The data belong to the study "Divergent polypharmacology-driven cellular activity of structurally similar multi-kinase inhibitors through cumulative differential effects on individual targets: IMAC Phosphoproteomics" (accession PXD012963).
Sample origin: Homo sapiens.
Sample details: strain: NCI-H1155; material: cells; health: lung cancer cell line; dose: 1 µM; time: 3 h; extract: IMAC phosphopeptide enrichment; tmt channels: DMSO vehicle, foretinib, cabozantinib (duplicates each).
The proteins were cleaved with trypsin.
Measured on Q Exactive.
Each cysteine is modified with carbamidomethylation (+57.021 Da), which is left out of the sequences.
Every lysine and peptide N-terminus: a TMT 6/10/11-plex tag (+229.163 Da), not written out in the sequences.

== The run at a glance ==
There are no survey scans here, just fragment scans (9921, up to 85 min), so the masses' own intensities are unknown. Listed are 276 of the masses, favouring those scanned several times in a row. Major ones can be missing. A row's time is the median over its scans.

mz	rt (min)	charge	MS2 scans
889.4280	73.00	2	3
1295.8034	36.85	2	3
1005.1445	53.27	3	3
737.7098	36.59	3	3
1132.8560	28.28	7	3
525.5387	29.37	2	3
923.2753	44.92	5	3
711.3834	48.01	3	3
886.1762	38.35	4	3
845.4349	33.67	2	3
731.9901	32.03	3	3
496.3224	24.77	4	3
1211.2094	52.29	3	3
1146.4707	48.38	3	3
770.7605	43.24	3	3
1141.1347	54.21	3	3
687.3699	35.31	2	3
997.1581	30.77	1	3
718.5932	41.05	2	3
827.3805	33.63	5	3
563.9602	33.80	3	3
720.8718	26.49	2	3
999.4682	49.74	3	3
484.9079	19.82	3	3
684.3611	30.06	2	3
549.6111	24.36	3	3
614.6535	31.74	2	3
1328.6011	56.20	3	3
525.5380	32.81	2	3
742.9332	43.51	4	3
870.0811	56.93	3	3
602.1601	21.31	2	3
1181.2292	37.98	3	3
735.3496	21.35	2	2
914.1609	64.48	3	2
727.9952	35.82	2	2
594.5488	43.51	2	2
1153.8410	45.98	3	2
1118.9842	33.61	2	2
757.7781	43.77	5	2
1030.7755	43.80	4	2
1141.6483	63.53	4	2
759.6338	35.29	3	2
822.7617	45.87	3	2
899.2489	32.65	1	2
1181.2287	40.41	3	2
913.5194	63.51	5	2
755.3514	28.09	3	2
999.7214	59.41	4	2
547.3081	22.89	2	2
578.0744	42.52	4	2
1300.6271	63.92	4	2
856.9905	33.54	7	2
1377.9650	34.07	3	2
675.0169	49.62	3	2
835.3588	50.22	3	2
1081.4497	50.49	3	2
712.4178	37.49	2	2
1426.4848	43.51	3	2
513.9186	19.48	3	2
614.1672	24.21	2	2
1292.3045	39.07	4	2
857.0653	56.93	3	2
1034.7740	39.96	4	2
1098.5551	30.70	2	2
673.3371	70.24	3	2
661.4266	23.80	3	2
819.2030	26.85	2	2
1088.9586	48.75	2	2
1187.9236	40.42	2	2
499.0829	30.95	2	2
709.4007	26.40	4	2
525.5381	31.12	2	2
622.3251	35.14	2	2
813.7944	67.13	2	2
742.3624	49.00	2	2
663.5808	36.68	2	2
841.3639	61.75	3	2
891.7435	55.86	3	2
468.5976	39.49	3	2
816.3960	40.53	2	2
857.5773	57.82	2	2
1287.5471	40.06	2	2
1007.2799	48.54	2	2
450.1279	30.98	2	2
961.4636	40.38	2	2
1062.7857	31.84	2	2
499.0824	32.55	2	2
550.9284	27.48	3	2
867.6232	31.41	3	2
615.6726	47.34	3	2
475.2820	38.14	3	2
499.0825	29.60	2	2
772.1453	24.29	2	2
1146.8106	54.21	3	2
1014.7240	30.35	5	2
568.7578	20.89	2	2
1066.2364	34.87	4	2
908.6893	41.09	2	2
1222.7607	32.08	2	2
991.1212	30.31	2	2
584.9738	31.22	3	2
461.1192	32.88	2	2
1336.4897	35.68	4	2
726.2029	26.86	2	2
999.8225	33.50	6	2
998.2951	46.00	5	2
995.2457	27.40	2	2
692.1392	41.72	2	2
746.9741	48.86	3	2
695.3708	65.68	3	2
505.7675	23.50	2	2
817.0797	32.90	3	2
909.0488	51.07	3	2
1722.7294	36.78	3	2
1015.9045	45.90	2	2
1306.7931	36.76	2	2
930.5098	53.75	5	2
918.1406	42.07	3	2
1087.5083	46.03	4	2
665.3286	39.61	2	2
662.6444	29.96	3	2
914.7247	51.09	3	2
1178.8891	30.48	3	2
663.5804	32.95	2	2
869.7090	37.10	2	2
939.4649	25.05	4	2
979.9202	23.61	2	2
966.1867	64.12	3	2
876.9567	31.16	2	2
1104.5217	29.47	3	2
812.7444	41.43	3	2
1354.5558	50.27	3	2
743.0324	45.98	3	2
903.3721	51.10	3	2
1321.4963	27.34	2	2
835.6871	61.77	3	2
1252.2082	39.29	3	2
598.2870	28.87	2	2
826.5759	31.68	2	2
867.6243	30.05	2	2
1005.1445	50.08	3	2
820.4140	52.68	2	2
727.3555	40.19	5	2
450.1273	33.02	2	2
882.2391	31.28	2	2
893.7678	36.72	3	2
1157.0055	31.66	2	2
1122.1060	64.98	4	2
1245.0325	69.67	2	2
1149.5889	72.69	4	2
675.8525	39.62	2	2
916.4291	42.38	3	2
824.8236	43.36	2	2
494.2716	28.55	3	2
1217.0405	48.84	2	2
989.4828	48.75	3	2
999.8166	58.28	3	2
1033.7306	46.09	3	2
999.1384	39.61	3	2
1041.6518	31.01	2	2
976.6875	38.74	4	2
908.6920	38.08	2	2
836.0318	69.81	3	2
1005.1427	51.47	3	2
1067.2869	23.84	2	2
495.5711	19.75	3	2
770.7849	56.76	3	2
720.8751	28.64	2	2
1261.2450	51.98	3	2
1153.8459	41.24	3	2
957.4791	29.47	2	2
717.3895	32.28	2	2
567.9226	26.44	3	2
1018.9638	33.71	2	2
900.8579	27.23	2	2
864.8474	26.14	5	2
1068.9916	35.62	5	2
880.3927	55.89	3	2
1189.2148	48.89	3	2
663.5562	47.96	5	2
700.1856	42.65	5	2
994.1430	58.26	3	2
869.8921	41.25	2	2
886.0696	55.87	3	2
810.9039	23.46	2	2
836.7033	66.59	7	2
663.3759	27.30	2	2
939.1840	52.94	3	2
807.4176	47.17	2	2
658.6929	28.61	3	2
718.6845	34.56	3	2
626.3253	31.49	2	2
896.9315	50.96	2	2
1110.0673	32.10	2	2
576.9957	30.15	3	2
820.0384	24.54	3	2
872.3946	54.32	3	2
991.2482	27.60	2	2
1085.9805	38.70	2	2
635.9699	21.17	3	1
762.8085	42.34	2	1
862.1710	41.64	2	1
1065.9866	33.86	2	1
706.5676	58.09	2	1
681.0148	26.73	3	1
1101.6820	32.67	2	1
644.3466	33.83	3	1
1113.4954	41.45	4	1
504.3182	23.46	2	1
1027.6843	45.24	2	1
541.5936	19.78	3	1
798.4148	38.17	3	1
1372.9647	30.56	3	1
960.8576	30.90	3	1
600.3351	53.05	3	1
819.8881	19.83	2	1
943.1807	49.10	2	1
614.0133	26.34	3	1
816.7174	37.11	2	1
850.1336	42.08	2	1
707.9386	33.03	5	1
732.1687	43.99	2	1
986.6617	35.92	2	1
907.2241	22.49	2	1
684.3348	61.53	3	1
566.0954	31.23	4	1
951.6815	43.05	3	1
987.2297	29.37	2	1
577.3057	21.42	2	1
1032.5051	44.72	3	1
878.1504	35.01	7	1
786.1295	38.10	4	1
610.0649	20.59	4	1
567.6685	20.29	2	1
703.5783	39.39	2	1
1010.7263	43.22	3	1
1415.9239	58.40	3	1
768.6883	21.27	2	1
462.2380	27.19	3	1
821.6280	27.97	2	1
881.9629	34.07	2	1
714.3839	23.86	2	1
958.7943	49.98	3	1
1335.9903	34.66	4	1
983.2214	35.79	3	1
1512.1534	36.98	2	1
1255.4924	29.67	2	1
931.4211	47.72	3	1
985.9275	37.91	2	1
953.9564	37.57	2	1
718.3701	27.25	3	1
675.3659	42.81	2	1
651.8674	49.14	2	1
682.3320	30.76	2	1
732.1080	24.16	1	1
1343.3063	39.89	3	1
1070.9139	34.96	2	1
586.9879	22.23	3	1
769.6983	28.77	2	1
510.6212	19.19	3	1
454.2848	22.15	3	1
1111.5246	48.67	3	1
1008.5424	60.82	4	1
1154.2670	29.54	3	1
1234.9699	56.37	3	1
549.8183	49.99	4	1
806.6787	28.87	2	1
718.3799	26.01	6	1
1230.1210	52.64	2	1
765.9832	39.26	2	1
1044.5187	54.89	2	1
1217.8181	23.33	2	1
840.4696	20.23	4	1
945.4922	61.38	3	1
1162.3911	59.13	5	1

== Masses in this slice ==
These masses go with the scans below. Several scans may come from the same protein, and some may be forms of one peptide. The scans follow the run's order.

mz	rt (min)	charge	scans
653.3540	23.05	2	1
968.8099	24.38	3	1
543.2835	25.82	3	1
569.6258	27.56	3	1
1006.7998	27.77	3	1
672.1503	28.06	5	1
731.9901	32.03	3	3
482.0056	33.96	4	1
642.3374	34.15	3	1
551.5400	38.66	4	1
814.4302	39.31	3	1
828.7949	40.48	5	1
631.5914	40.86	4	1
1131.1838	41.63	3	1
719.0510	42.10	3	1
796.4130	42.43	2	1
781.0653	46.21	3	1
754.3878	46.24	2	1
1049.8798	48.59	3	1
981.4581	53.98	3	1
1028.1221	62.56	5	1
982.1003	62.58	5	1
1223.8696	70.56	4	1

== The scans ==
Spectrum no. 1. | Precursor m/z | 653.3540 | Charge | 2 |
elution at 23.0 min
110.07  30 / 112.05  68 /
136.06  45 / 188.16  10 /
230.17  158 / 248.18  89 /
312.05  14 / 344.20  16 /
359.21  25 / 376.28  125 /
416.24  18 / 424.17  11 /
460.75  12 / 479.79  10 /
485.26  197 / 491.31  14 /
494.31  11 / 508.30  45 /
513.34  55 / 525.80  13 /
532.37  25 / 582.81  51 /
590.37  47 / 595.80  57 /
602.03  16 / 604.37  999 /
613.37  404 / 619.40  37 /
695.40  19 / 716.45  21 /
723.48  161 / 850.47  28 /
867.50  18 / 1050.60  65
Sequence: EGS[+79.9663]PLHK 99%
Fragment matches: 376.28 = y1+; 513.34 = y2+; 723.48 = y4+; 359.21 = b1+; 416.24 = b2+; 485.26 = b3-H3PO4+; 695.40 = b5-H3PO4+; 604.37 = precursor-H3PO4++; 110.07 = immonium H; 230.17 = cleaved tag

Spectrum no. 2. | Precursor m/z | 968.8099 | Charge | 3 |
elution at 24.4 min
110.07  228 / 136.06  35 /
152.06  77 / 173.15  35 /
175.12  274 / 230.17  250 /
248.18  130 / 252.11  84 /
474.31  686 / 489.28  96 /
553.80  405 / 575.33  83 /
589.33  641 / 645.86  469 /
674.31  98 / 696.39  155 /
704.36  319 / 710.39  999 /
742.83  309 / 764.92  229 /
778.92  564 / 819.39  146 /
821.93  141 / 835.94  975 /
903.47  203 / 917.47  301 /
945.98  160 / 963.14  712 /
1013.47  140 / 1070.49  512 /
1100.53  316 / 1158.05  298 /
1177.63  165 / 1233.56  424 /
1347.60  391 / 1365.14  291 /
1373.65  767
Sequence: CTKEEAIEHNYGGHDDDLSVR with an M+1 precursor 99%
Fragment matches: 175.12 = y1+; 474.31 = y4+; 589.33 = y5+; 704.36 = y6+; 819.39 = y7+; 1013.47 = y9+; 1070.49 = y10+; 1233.56 = y11+; 1347.60 = y12+; 674.31 = y12++; 742.83 = y13++; 489.28 = b4++; 553.80 = b5++; 1177.63 = b6+; 645.86 = b7++; 710.39 = b8++; 778.92 = b9++; 835.94 = b10++; 917.47 = b11++; 945.98 = b12++; 1100.53 = b15++; 1158.05 = b16++; 252.11 = HN internal; 110.07 = immonium H; 230.17 = cleaved tag

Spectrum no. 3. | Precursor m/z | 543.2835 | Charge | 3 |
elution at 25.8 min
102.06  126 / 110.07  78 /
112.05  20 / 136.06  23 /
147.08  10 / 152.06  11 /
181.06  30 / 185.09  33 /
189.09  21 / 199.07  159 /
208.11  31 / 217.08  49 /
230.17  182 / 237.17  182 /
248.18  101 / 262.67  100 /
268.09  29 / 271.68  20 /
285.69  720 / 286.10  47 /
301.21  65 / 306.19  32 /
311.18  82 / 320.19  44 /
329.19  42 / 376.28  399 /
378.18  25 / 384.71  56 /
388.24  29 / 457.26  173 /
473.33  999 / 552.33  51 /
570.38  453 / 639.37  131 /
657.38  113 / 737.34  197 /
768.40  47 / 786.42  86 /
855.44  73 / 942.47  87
Sequence: ASS[+79.9663]LSESSPPK 90%; ASSLS[+79.9663]ESSPPK 5%
The doubt is over which residue is modified.
Fragment matches, taking the likeliest candidate: 376.28 = y1+; 473.33 = y2+; 237.17 = y2++; 570.38 = y3+; 285.69 = y3++; 301.21 = b1+; 388.24 = b2+; 457.26 = b3-H3PO4+; 657.38 = b5-H3PO4+; 737.34 = b5-H2O+; 786.42 = b6-H3PO4+; 185.09 = SP internal; 189.09 = SE-CO internal; 199.07 = SE-H2O internal; 217.08 = SE internal; 102.06 = immonium E; 230.17 = cleaved tag

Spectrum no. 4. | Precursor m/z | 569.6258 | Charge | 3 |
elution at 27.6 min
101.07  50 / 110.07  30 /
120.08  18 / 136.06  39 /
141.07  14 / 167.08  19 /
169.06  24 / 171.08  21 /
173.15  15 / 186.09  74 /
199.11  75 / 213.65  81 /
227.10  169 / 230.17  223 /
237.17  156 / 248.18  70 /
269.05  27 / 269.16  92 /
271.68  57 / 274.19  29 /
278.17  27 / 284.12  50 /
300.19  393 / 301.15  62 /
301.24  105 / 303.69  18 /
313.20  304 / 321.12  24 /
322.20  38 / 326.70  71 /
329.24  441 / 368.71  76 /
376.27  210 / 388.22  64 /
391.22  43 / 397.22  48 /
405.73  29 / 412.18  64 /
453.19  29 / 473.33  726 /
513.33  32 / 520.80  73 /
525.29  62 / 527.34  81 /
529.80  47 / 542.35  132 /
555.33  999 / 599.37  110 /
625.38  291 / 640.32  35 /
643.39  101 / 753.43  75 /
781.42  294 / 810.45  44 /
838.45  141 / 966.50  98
Sequence: VPEPEGQTS[+79.9663]PK 99%
Fragment matches: 376.27 = y1+; 473.33 = y2+; 237.17 = y2++; 640.32 = y3+; 329.24 = b1+; 555.33 = b3+; 781.42 = b5+; 838.45 = b6+; 966.50 = b7+; 542.35 = y3-H3PO4+; 271.68 = y3-H3PO4++; 643.39 = y4-H3PO4+; 322.20 = y4-H3PO4++; 301.24 = a1+; 527.34 = a3+; 753.43 = a5+; 810.45 = a6+; 186.09 = GQ internal; 199.11 = PE-CO internal; 227.10 = PE internal; 269.05 = TS[+79.9663] internal; 284.12 = PEG internal; 412.18 = PEGQ internal; 453.19 = PEPE internal; 101.07 = immonium Q; 230.17 = cleaved tag

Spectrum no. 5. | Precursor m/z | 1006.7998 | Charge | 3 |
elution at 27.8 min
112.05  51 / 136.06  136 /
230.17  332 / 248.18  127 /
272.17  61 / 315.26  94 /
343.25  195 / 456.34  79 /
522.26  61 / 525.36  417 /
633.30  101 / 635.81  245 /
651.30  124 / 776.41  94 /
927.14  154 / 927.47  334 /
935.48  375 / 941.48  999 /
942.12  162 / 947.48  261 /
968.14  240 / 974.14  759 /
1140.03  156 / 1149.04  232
Sequence: IIS[+79.9663]PGSSTPSSTRS[+79.9663]PPPGRDESYPR with an M+1 precursor 50%; IIS[+79.9663]PGSST[+79.9663]PSSTRSPPPGRDESYPR with an M+1 precursor 10%; IIS[+79.9663]PGSSTPSS[+79.9663]TRSPPPGRDESYPR with an M+1 precursor 5%; IIS[+79.9663]PGSSTPS[+79.9663]STRSPPPGRDESYPR with an M+1 precursor 5%
The doubt is over which residue is modified.
Fragment matches, taking the likeliest candidate: 272.17 = y2+; 522.26 = y4+; 651.30 = y5+; 635.81 = y11++; 343.25 = b1+; 456.34 = b2+; 633.30 = y5-H2O+; 1149.04 = y22-H3PO4++; 525.36 = b3-H3PO4+; 315.26 = a1+; 230.17 = cleaved tag

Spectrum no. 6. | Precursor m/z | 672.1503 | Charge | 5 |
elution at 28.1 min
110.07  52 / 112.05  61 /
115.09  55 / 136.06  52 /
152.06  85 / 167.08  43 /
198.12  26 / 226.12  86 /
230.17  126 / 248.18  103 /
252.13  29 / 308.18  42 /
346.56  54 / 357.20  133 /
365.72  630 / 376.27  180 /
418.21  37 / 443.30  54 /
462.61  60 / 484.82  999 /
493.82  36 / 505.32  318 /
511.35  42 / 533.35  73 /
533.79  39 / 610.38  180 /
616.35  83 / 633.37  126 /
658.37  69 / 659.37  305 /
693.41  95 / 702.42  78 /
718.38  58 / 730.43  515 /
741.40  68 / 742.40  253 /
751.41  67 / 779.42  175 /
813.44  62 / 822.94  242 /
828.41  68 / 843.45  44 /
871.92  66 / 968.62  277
Sequence: VKAQT[+79.9663]PPGPSLSGSKS[+79.9663]PCPQEK 75%; VKAQT[+79.9663]PPGPSLSGS[+79.9663]KSPCPQEK 25%
The doubt is over which residue is modified.
Fragment matches, taking the likeliest candidate: 376.27 = y1+; 505.32 = y2+; 633.37 = y3+; 730.43 = y4+; 365.72 = y4++; 828.41 = y10++; 871.92 = y11++; 443.30 = b4++; 659.37 = b8++; 751.41 = b10++; 616.35 = y3-NH3+; 308.18 = y3-H2O++; 357.20 = y4-NH3++; 779.42 = y10-H3PO4++; 822.94 = y11-H3PO4++; 968.62 = b5-H3PO4+; 484.82 = b5-H3PO4++; 533.35 = b6-H3PO4++; 610.38 = b8-H3PO4++; 702.42 = b10-H3PO4++; 742.40 = b10-H2O++; 198.12 = PQ-CO internal; 226.12 = PQ internal; 252.13 = PPG internal; 230.17 = cleaved tag

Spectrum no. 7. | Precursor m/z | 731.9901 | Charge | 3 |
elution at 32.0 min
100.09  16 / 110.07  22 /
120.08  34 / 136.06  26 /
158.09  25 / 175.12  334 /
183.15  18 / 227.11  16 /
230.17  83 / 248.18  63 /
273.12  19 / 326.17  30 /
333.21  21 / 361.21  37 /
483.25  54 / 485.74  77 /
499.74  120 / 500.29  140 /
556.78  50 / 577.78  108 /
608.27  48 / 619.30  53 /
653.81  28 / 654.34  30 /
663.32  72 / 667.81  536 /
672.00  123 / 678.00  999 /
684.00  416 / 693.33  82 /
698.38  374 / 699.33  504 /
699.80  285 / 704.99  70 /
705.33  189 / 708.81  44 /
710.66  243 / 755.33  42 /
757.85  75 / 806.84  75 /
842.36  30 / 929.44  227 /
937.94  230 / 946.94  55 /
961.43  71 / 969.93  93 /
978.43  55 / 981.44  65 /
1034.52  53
Sequence: MSCFSRPSM[+15.9949]S[+79.9663]PTPLDR 90%; MSCFSRPS[+79.9663]M[+15.9949]SPTPLDR 5%
The doubt is over which residue is modified.
Fragment matches, taking the likeliest candidate: 175.12 = y1+; 698.38 = y6+; 361.21 = b1+; 608.27 = b3+; 755.33 = b4+; 842.36 = b5+; 499.74 = b6++; 158.09 = y1-NH3+; 273.12 = y2-NH3+; 483.25 = y4-NH3+; 981.44 = b6-NH3+; 699.80 = b10-H3PO4++; 961.43 = b15-H3PO4++; 333.21 = a1+; 699.33 = precursor-H3PO4+++; 710.66 = precursor-CH4SO+++; 326.17 = PLD internal; 120.08 = immonium F; 230.17 = cleaved tag

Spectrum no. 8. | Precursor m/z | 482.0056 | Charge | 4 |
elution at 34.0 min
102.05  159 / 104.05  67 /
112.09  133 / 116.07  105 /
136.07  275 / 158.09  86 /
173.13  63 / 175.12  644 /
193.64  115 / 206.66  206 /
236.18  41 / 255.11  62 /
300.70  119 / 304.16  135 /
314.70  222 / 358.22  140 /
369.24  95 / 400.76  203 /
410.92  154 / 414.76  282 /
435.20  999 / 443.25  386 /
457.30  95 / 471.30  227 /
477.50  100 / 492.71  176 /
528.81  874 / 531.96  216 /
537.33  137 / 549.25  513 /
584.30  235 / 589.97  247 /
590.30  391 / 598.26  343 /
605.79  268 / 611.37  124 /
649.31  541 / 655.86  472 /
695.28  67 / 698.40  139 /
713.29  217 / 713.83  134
Sequence: RIESLIDRDYMER 99%
Fragment matches: 175.12 = y1+; 304.16 = y2+; 435.20 = y3+; 598.26 = y4+; 713.29 = y5+; 492.71 = y7++; 549.25 = y8++; 605.79 = y9++; 649.31 = y10++; 713.83 = y11++; 193.64 = b1++; 314.70 = b3++; 358.22 = b4++; 414.76 = b5++; 471.30 = b6++; 528.81 = b7++; 443.25 = b9+++; 584.30 = b12+++; 158.09 = y1-NH3+; 695.28 = y5-H2O+; 611.37 = b3-NH3+; 698.40 = b4-NH3+; 655.86 = b9-NH3++; 477.50 = precursor-H2O++++; 102.05 = immonium E; 104.05 = immonium M; 112.09 = immonium R-NH3; 136.07 = immonium Y

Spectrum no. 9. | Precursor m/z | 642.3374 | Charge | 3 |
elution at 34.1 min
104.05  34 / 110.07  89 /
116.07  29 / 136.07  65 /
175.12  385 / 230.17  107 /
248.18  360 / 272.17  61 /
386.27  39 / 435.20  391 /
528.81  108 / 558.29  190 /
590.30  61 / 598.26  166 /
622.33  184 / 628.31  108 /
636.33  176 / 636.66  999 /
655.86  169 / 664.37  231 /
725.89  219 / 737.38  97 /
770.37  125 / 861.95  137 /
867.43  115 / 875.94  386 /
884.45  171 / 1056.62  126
Same neutral mass as scan 8, at another charge and at about the same time. Recurring here: scan 8's b7++, y1+, y3+ and y4+.
Sequence: RIESLIDRDYMER 90%
Fragment matches: 175.12 = y1+; 435.20 = y3+; 598.26 = y4+; 770.37 = y12++; 386.27 = b1+; 1056.62 = b7+; 528.81 = b7++; 664.37 = b9++; 875.94 = b12++; 655.86 = b9-NH3++; 867.43 = b12-NH3++; 636.33 = precursor-H2O+++; 636.66 = precursor-NH3+++; 104.05 = immonium M; 230.17 = cleaved tag

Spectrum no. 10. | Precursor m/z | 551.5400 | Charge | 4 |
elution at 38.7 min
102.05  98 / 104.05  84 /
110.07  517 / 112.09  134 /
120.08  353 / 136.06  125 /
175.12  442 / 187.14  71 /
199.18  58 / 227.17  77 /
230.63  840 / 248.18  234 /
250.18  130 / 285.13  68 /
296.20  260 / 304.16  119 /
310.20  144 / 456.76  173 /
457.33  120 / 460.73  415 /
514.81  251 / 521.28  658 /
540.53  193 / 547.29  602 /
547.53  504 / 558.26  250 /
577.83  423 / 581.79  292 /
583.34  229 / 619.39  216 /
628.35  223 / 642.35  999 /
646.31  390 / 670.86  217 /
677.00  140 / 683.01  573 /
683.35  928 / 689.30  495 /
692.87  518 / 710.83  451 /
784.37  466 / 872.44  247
Sequence: LRHFEELETIMDRER 99%
Fragment matches: 175.12 = y1+; 304.16 = y2+; 230.63 = y3++; 460.73 = y7++; 581.79 = y9++; 646.31 = y10++; 710.83 = y11++; 784.37 = y12++; 250.18 = b2++; 456.76 = b5++; 521.28 = b6++; 577.83 = b7++; 642.35 = b8++; 692.87 = b9++; 872.44 = b12++; 558.26 = y4-NH3+; 689.30 = y5-NH3+; 619.39 = b3-NH3+; 310.20 = b3-NH3++; 547.29 = precursor-NH3++++; 285.13 = HF internal; 102.05 = immonium E; 104.05 = immonium M; 110.07 = immonium H; 112.09 = immonium R-NH3; 120.08 = immonium F; 547.53 = precursor-NH3++++ M+1

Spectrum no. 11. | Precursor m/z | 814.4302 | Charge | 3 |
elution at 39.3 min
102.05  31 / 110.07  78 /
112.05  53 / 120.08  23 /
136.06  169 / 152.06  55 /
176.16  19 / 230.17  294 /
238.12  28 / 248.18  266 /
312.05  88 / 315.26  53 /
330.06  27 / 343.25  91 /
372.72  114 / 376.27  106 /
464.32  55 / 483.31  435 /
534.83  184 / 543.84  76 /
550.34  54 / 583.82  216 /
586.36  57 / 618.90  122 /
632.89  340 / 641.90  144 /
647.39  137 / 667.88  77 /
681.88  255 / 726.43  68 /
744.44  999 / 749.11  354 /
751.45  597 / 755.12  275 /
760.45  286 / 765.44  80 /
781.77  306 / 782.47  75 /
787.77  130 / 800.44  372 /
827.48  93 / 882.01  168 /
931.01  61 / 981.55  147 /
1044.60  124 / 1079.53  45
Sequence: LAS[+79.9663]PMKPVPGT[+79.9663]PPSSK 99%
Fragment matches: 376.27 = y1+; 550.34 = y3+; 647.39 = y4+; 744.44 = y5+; 372.72 = y5++; 1079.53 = y8+; 931.01 = y13++; 343.25 = b1+; 583.82 = b6++; 681.88 = b8++; 726.43 = y5-H2O+; 827.48 = y6-H3PO4+; 981.55 = y8-H3PO4+; 882.01 = y13-H3PO4++; 483.31 = b3-H3PO4+; 534.83 = b6-H3PO4++; 632.89 = b8-H3PO4++; 800.44 = b11-H3PO4++; 315.26 = a1+; 781.77 = precursor-H3PO4+++; 586.36 = PMK internal; 230.17 = cleaved tag

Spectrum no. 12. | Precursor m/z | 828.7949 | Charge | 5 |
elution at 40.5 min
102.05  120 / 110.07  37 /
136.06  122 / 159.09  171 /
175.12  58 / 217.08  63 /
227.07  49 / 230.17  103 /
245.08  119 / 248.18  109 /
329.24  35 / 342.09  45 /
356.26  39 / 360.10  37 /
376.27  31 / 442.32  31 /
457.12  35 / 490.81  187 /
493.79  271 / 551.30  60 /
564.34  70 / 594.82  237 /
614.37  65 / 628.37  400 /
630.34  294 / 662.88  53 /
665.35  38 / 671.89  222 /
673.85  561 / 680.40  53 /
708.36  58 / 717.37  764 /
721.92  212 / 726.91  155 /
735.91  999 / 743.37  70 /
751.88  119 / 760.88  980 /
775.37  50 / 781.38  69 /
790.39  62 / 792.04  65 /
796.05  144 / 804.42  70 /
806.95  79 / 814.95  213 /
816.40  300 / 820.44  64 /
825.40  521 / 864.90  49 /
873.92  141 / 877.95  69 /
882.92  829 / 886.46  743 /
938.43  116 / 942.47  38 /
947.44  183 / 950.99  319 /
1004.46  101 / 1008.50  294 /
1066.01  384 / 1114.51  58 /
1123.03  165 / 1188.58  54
Sequence: VLLRPGDFQSQWDEDDNEDESSSASDVMSHKR with an M+2 precursor 98%
Fragment matches: 175.12 = y1+; 493.79 = y6++; 551.30 = y7++; 594.82 = y8++; 630.34 = y9++; 673.85 = y10++; 717.37 = y11++; 760.88 = y12++; 825.40 = y13++; 882.92 = y14++; 947.44 = y15++; 1004.46 = y16++; 329.24 = b1+; 442.32 = b2+; 356.26 = b4++; 490.81 = b7++; 564.34 = b8++; 628.37 = b9++; 671.89 = b10++; 735.91 = b11++; 886.46 = b13++; 950.99 = b14++; 1008.50 = b15++; 1066.01 = b16++; 1123.03 = b17++; 665.35 = y10-NH3++; 708.36 = y11-H2O++; 751.88 = y12-H2O++; 816.40 = y13-H2O++; 873.92 = y14-H2O++; 938.43 = y15-H2O++; 662.88 = b10-H2O++; 726.91 = b11-H2O++; 820.44 = b12-NH3++; 877.95 = b13-NH3++; 942.47 = b14-NH3++; 217.08 = ES internal; 227.07 = DE-H2O internal; 245.08 = DE internal; 342.09 = DED-H2O internal; 360.10 = DED internal; 102.05 = immonium E; 110.07 = immonium H; 159.09 = immonium W; 230.17 = cleaved tag

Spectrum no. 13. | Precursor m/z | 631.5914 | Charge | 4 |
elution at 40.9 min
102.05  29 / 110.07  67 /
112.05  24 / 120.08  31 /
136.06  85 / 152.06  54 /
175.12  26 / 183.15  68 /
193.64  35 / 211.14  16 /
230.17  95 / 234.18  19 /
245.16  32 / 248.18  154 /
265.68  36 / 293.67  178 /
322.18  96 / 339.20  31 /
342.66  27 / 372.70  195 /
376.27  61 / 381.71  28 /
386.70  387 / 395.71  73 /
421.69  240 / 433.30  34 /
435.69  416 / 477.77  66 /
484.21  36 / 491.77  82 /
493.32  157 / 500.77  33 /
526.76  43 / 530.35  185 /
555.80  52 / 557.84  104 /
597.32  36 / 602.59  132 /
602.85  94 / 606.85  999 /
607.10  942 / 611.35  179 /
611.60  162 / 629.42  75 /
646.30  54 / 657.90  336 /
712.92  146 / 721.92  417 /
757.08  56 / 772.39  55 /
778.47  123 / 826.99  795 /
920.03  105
Sequence: RMS[+79.9663]GEPIQTVESIRVPGK with an M+1 precursor 99%
Fragment matches: 376.27 = y1+; 433.30 = y2+; 530.35 = y3+; 265.68 = y3++; 629.42 = y4+; 493.32 = y7++; 557.84 = y8++; 657.90 = y10++; 721.92 = y11++; 778.47 = y12++; 826.99 = y13++; 920.03 = y15++; 193.64 = b1++; 342.66 = b3++; 435.69 = b5++; 484.21 = b6++; 712.92 = y11-H2O++; 293.67 = b3-H3PO4++; 322.18 = b4-H3PO4++; 772.39 = b5-H3PO4+; 386.70 = b5-H3PO4++; 491.77 = b7-H3PO4++; 555.80 = b8-H3PO4++; 646.30 = b9-H2O++; 606.85 = precursor-H3PO4++++; 183.15 = PI-CO internal; 211.14 = PI internal; 339.20 = PIQ internal; 102.05 = immonium E; 230.17 = cleaved tag; 607.10 = precursor-H3PO4++++ M+1

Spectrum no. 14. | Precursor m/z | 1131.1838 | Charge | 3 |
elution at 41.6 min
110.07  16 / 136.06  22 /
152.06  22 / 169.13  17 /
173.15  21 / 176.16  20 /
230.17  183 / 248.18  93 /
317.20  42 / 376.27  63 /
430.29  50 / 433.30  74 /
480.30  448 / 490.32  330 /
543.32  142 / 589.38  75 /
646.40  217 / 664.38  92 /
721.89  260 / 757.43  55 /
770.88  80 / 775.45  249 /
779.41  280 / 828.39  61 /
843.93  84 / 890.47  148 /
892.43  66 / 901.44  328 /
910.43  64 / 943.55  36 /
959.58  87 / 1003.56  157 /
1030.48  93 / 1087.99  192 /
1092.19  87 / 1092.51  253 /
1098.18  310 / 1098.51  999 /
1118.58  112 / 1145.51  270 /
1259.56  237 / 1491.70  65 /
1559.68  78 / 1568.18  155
Sequence: SLGKDGS[+79.9663]LEDDEDEEDDLDEGVGGK with an M+1 precursor 99%
Fragment matches: 376.27 = y1+; 433.30 = y2+; 490.32 = y3+; 589.38 = y4+; 646.40 = y5+; 775.45 = y6+; 890.47 = y7+; 1003.56 = y8+; 1118.58 = y9+; 1491.70 = y12+; 317.20 = b1+; 430.29 = b2+; 959.58 = b5+; 480.30 = b5++; 770.88 = b10++; 828.39 = b11++; 757.43 = y6-H2O+; 543.32 = b7-H3PO4++; 664.38 = b9-H3PO4++; 721.89 = b10-H3PO4++; 779.41 = b11-H3PO4++; 843.93 = b12-H3PO4++; 901.44 = b13-H3PO4++; 1030.48 = b15-H3PO4++; 1087.99 = b16-H3PO4++; 1145.51 = b17-H3PO4++; 1259.56 = b19-H3PO4++; 1098.18 = precursor-H3PO4+++; 230.17 = cleaved tag; 1098.51 = precursor-H3PO4+++ M+1

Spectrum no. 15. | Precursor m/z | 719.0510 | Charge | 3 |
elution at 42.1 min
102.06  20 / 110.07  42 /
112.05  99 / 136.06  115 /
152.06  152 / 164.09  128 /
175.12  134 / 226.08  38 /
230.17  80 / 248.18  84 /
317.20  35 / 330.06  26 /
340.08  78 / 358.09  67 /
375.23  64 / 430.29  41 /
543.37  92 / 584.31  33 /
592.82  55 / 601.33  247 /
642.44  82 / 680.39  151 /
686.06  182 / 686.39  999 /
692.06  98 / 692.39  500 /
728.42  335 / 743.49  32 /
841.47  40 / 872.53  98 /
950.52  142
Sequence: SLLVTELGSSRT[+79.9663]PETVR with an M+1 precursor 70%; SLLVTELGSS[+79.9663]RTPETVR with an M+1 precursor 15%; SLLVTELGS[+79.9663]SRTPETVR with an M+1 precursor 15%
The doubt is over which residue is modified.
Fragment matches, taking the likeliest candidate: 175.12 = y1+; 375.23 = y3+; 601.33 = y5+; 317.20 = b1+; 430.29 = b2+; 543.37 = b3+; 642.44 = b4+; 743.49 = b5+; 872.53 = b6+; 592.82 = y11-H3PO4++; 728.42 = b12-H3PO4++; 841.47 = b14-H3PO4++; 686.06 = precursor-H3PO4+++; 102.06 = immonium E; 230.17 = cleaved tag; 686.39 = precursor-H3PO4+++ M+1

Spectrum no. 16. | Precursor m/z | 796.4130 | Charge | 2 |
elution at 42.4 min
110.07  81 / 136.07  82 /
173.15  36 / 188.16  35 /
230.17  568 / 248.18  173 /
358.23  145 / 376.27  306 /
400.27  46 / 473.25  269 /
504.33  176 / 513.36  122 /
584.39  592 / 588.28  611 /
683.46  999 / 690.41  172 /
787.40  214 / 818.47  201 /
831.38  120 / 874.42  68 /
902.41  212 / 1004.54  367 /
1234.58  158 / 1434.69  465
Sequence: no confident match

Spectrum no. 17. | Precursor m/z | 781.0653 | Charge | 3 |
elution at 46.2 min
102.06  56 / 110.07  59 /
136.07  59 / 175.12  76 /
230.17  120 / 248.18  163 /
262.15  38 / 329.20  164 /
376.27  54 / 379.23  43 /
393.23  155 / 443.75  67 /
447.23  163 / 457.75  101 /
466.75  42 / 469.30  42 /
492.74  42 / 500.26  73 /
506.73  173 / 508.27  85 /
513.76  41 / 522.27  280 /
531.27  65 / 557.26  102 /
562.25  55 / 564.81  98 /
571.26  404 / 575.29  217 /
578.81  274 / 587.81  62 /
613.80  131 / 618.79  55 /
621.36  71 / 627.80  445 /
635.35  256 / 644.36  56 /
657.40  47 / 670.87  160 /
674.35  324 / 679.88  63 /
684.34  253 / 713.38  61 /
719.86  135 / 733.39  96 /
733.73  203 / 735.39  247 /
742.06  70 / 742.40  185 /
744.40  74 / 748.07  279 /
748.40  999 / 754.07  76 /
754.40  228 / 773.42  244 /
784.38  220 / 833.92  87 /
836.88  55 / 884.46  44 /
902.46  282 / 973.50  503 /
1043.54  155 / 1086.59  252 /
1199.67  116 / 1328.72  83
Sequence: T[+79.9663]RTSQEELLAEVVQGQSR with an M+1 precursor 55%; TRTS[+79.9663]QEELLAEVVQGQSR with an M+1 precursor 35%; TRT[+79.9663]SQEELLAEVVQGQSR with an M+1 precursor 5%
The doubt is over which residue is modified.
Fragment matches, taking the likeliest candidate: 175.12 = y1+; 262.15 = y2+; 447.23 = y4+; 575.29 = y5+; 674.35 = y6+; 773.42 = y7+; 902.46 = y8+; 973.50 = y9+; 1086.59 = y10+; 1199.67 = y11+; 1328.72 = y12+; 506.73 = b6++; 571.26 = b7++; 627.80 = b8++; 684.34 = b9++; 719.86 = b10++; 784.38 = b11++; 833.92 = b12++; 884.46 = y8-H2O+; 329.20 = b4-H3PO4++; 393.23 = b5-H3PO4++; 457.75 = b6-H3PO4++; 1043.54 = b7-H3PO4+; 522.27 = b7-H3PO4++; 562.25 = b7-H2O++; 578.81 = b8-H3PO4++; 618.79 = b8-H2O++; 635.35 = b9-H3PO4++; 670.87 = b10-H3PO4++; 735.39 = b11-H3PO4++; 748.07 = precursor-H3PO4+++; 102.06 = immonium E; 230.17 = cleaved tag; 748.40 = precursor-H3PO4+++ M+1

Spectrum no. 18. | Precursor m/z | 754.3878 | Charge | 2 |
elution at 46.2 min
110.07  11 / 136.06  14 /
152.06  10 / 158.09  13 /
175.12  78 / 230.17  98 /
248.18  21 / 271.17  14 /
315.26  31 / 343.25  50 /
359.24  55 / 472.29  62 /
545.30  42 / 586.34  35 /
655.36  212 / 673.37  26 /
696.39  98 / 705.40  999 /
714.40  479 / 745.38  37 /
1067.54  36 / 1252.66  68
Sequence: LENS[+79.9663]PLGEALR 99%
Fragment matches: 175.12 = y1+; 359.24 = y3+; 545.30 = y5+; 343.25 = b1+; 472.29 = b2+; 586.34 = b3+; 158.09 = y1-NH3+; 271.17 = y2-NH3+; 1067.54 = y10-H3PO4+; 655.36 = b4-H3PO4+; 315.26 = a1+; 705.40 = precursor-H3PO4++; 745.38 = precursor-H2O++; 230.17 = cleaved tag

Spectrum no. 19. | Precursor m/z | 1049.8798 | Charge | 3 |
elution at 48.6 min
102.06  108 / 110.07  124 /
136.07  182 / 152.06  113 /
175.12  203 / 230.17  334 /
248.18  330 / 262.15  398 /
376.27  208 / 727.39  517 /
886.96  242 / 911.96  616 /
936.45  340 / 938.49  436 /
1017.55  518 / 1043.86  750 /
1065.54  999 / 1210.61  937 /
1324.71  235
Sequence: ERPDLQLQDRYEEIDLETGILESR with an M+1 precursor 90%
Fragment matches: 175.12 = y1+; 262.15 = y2+; 1017.55 = y9+; 911.96 = y15++; 1210.61 = y20++; 727.39 = b4+; 1324.71 = b9+; 886.96 = b12++; 1065.54 = b15++; 1043.86 = precursor-NH3+++; 102.06 = immonium E; 230.17 = cleaved tag

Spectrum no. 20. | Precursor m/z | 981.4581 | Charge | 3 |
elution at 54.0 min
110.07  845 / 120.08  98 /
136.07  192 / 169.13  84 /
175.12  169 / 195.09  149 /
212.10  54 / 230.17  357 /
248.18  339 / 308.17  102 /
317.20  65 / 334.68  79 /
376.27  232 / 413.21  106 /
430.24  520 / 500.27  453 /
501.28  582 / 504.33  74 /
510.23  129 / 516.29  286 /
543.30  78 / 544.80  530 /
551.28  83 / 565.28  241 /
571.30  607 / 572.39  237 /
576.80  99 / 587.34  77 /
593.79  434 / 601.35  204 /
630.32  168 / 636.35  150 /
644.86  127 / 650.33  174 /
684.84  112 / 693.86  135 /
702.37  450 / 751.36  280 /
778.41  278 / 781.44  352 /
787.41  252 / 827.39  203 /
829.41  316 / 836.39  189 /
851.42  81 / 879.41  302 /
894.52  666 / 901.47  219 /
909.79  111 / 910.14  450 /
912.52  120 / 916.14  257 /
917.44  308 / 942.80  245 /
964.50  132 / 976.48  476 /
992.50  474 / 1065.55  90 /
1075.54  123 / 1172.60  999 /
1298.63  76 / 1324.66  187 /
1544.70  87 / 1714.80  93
Sequence: SNS[+79.9663]APLIHGLSDTS[+79.9663]PVFQAEAPSAR with an M+1 precursor 80%; S[+79.9663]NSAPLIHGLSDTS[+79.9663]PVFQAEAPSAR with an M+1 precursor 10%
The doubt is over which residue is modified.
Fragment matches, taking the likeliest candidate: 175.12 = y1+; 430.24 = y4+; 501.28 = y5+; 630.32 = y6+; 829.41 = y8+; 976.48 = y9+; 1172.60 = y11+; 317.20 = b1+; 879.41 = b6+; 992.50 = b7+; 565.28 = b8++; 593.79 = b9++; 650.33 = b10++; 693.86 = b11++; 751.36 = b12++; 413.21 = y4-NH3+; 500.27 = b3-H3PO4+; 571.30 = b4-H3PO4+; 781.44 = b6-H3PO4+; 894.52 = b7-H3PO4+; 516.29 = b8-H3PO4++; 544.80 = b9-H3PO4++; 601.35 = b10-H3PO4++; 644.86 = b11-H3PO4++; 684.84 = b11-H2O++; 702.37 = b12-H3PO4++; 836.39 = b14-H3PO4++; 851.42 = a6+; 964.50 = a7+; 195.09 = HG internal; 308.17 = IHG internal; 110.07 = immonium H; 120.08 = immonium F; 230.17 = cleaved tag

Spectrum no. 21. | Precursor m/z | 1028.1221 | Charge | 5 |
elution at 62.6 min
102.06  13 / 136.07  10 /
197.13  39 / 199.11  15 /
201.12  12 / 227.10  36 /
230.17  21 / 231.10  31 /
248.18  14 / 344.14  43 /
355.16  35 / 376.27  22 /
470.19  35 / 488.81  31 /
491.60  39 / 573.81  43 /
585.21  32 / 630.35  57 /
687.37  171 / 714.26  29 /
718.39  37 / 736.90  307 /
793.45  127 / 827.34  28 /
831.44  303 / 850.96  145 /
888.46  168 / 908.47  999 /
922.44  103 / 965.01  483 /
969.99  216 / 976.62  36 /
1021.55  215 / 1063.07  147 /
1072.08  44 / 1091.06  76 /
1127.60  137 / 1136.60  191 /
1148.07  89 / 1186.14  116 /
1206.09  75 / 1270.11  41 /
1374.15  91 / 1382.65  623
Sequence: EEKDGELNVLDDILTEVPEQDDELYNPESEQDKNEK with an M+1 precursor 98%
Fragment matches: 376.27 = y1+; 976.62 = y4+; 488.81 = y4++; 718.39 = y8++; 831.44 = y10++; 888.46 = y11++; 969.99 = y12++; 1091.06 = y14++; 1206.09 = y16++; 1270.11 = y17++; 922.44 = y19+++; 573.81 = b6++; 630.35 = b7++; 687.37 = b8++; 736.90 = b9++; 793.45 = b10++; 850.96 = b11++; 908.47 = b12++; 965.01 = b13++; 1021.55 = b14++; 1072.08 = b15++; 1136.60 = b16++; 1186.14 = b17++; 1374.15 = y19-H2O++; 1063.07 = b15-H2O++; 1127.60 = b16-H2O++; 197.13 = VP internal; 199.11 = PE-CO internal; 227.10 = PE internal; 231.10 = TE internal; 344.14 = LDD internal; 355.16 = PEQ internal; 470.19 = PEQD internal; 585.21 = PEQDD internal; 714.26 = PEQDDE internal; 102.06 = immonium E; 230.17 = cleaved tag

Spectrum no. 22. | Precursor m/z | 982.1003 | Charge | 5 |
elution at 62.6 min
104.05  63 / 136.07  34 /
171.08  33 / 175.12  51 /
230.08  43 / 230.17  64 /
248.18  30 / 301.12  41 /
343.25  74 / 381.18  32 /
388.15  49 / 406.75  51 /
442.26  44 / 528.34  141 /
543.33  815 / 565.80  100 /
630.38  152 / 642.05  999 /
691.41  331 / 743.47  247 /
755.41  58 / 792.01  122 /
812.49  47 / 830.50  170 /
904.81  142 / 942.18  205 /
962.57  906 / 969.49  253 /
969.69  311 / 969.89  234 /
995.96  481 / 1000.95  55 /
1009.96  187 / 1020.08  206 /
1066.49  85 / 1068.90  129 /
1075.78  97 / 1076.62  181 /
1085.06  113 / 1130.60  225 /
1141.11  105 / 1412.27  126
Sequence: LWTLSANDMEDDSM[+15.9949]DLIDSDELLDPEDLKKPDPASLR 45%; LWTLSANDM[+15.9949]EDDSMDLIDSDELLDPEDLKKPDPASLR 45%
The doubt is over which residue is modified.
Fragment matches, taking the likeliest candidate: 175.12 = y1+; 543.33 = y5+; 755.41 = y7+; 792.01 = y10++; 528.34 = y10+++; 962.57 = y13++; 642.05 = y13+++; 1020.08 = y14++; 1076.62 = y15++; 942.18 = y21+++; 343.25 = b1+; 630.38 = b3+; 743.47 = b4+; 830.50 = b5+; 1130.60 = b8+; 812.49 = b5-H2O+; 230.08 = ND internal; 301.12 = AND internal; 381.18 = PDPA internal; 388.15 = SAND internal; 104.05 = immonium M; 230.17 = cleaved tag

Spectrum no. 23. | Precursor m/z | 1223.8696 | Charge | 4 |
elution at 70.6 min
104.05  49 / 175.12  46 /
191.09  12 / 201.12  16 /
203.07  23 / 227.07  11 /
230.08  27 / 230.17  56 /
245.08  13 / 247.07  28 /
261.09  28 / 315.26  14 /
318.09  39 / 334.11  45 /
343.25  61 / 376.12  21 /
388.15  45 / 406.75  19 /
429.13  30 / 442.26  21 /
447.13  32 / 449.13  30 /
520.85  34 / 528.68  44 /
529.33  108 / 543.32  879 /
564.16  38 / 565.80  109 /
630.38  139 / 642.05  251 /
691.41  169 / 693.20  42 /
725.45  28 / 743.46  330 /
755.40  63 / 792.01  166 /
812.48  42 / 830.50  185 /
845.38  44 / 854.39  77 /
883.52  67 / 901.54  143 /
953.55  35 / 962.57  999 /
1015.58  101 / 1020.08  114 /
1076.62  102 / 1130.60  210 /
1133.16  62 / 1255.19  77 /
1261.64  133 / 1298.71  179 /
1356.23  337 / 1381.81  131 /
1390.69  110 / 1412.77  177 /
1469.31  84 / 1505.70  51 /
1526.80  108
Sequence: LWTLSANDMEDDSMDLIDSDELLDPEDLKKPDPASLR with an M+2 precursor 99%
Fragment matches: 175.12 = y1+; 543.32 = y5+; 755.40 = y7+; 792.01 = y10++; 962.57 = y13++; 642.05 = y13+++; 1020.08 = y14++; 1076.62 = y15++; 1133.16 = y16++; 1255.19 = y18++; 1298.71 = y19++; 1356.23 = y20++; 1412.77 = y21++; 1469.31 = y22++; 343.25 = b1+; 529.33 = b2+; 630.38 = b3+; 743.46 = b4+; 830.50 = b5+; 901.54 = b6+; 1015.58 = b7+; 1130.60 = b8+; 1261.64 = b9+; 1390.69 = b10+; 1505.70 = b11+; 953.55 = y13-H2O++; 725.45 = b4-H2O+; 812.48 = b5-H2O+; 883.52 = b6-H2O+; 315.26 = a1+; 201.12 = LS internal; 203.07 = DS internal; 227.07 = ED-H2O internal; 230.08 = ND internal; 245.08 = ED internal; 247.07 = DM internal; 261.09 = ME internal; 318.09 = DDS internal; 334.11 = DSM internal; 376.12 = DME internal; 388.15 = SAND internal; 447.13 = EDDS internal; 449.13 = DDSM internal; 104.05 = immonium M; 230.17 = cleaved tag

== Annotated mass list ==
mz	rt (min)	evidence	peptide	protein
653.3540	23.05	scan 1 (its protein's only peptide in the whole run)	EGS[+79.9663]PLHK	CLIP2 (rests on one peptide)
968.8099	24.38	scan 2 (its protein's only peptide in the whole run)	CTKEEAIEHNYGGHDDDLSVR with an M+1 precursor	USP7 (rests on one peptide)
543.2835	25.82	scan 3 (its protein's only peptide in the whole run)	ASS[+79.9663]LSESSPPK (site uncertain)	LIMA1 (rests on one peptide)
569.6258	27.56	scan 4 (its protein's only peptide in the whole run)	VPEPEGQTS[+79.9663]PK	PAN2 (rests on one peptide)
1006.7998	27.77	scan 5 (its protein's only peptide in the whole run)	IIS[+79.9663]PGSSTPSSTRS[+79.9663]PPPGRDESYPR with an M+1 precursor (uncertain)	RPRD2, if the peptide is right (rests on one peptide)
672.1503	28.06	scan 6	VKAQT[+79.9663]PPGPSLSGSKS[+79.9663]PCPQEK (site uncertain)	SRRM2
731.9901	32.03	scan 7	MSCFSRPSM[+15.9949]S[+79.9663]PTPLDR (site uncertain)	SRRM2
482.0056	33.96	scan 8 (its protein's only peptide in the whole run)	RIESLIDRDYMER	CUL4B (or a close relative) (rests on one peptide)
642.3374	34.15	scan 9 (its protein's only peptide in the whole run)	RIESLIDRDYMER	CUL4B (or a close relative) (rests on one peptide)
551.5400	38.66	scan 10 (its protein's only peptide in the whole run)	LRHFEELETIMDRER	SMARCC2 (rests on one peptide)
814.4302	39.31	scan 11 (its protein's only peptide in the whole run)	LAS[+79.9663]PMKPVPGT[+79.9663]PPSSK	MED1 (rests on one peptide)
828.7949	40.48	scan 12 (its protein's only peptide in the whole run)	VLLRPGDFQSQWDEDDNEDESSSASDVMSHKR with an M+2 precursor	RAB11FIP1 (rests on one peptide)
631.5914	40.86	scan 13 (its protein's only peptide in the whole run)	RMS[+79.9663]GEPIQTVESIRVPGK with an M+1 precursor	RPRD2 (rests on one peptide)
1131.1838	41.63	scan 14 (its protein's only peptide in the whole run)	SLGKDGS[+79.9663]LEDDEDEEDDLDEGVGGK with an M+1 precursor	GTF3C1 (rests on one peptide)
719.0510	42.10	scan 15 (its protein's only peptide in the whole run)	SLLVTELGSSRT[+79.9663]PETVR with an M+1 precursor (site uncertain)	IMPA1 (rests on one peptide)
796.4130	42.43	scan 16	no label	-
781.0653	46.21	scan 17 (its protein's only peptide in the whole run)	T[+79.9663]RTSQEELLAEVVQGQSR with an M+1 precursor (site uncertain)	ZC3H14 (rests on one peptide)
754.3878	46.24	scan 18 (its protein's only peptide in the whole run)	LENS[+79.9663]PLGEALR	OCIAD1 (rests on one peptide)
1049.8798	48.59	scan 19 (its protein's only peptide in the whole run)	ERPDLQLQDRYEEIDLETGILESR with an M+1 precursor	GTF3C1 (rests on one peptide)
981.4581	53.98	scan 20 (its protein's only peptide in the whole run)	SNS[+79.9663]APLIHGLSDTS[+79.9663]PVFQAEAPSAR with an M+1 precursor (site uncertain)	PABIR1 (rests on one peptide)
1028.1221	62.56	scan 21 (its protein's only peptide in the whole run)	EEKDGELNVLDDILTEVPEQDDELYNPESEQDKNEK with an M+1 precursor	YTHDC1 (rests on one peptide)
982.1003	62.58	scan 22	LWTLSANDMEDDSM[+15.9949]DLIDSDELLDPEDLKKPDPASLR (site uncertain)	CIAPIN1
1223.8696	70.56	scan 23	LWTLSANDMEDDSMDLIDSDELLDPEDLKKPDPASLR with an M+2 precursor	CIAPIN1

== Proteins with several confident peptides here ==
- Scans 6 and 7: 2 peptides of Serine/arginine repetitive matrix protein 2 (SRRM2, Q9UQ35). These scans cover residues 999-1020 and 2114-2129 of its 2752 residues.
- Scans 14 and 19: 2 peptides of General transcription factor 3C polypeptide 1 (GTF3C1, Q12789). These scans cover residues 65-88 and 1605-1629 of its 2109 residues.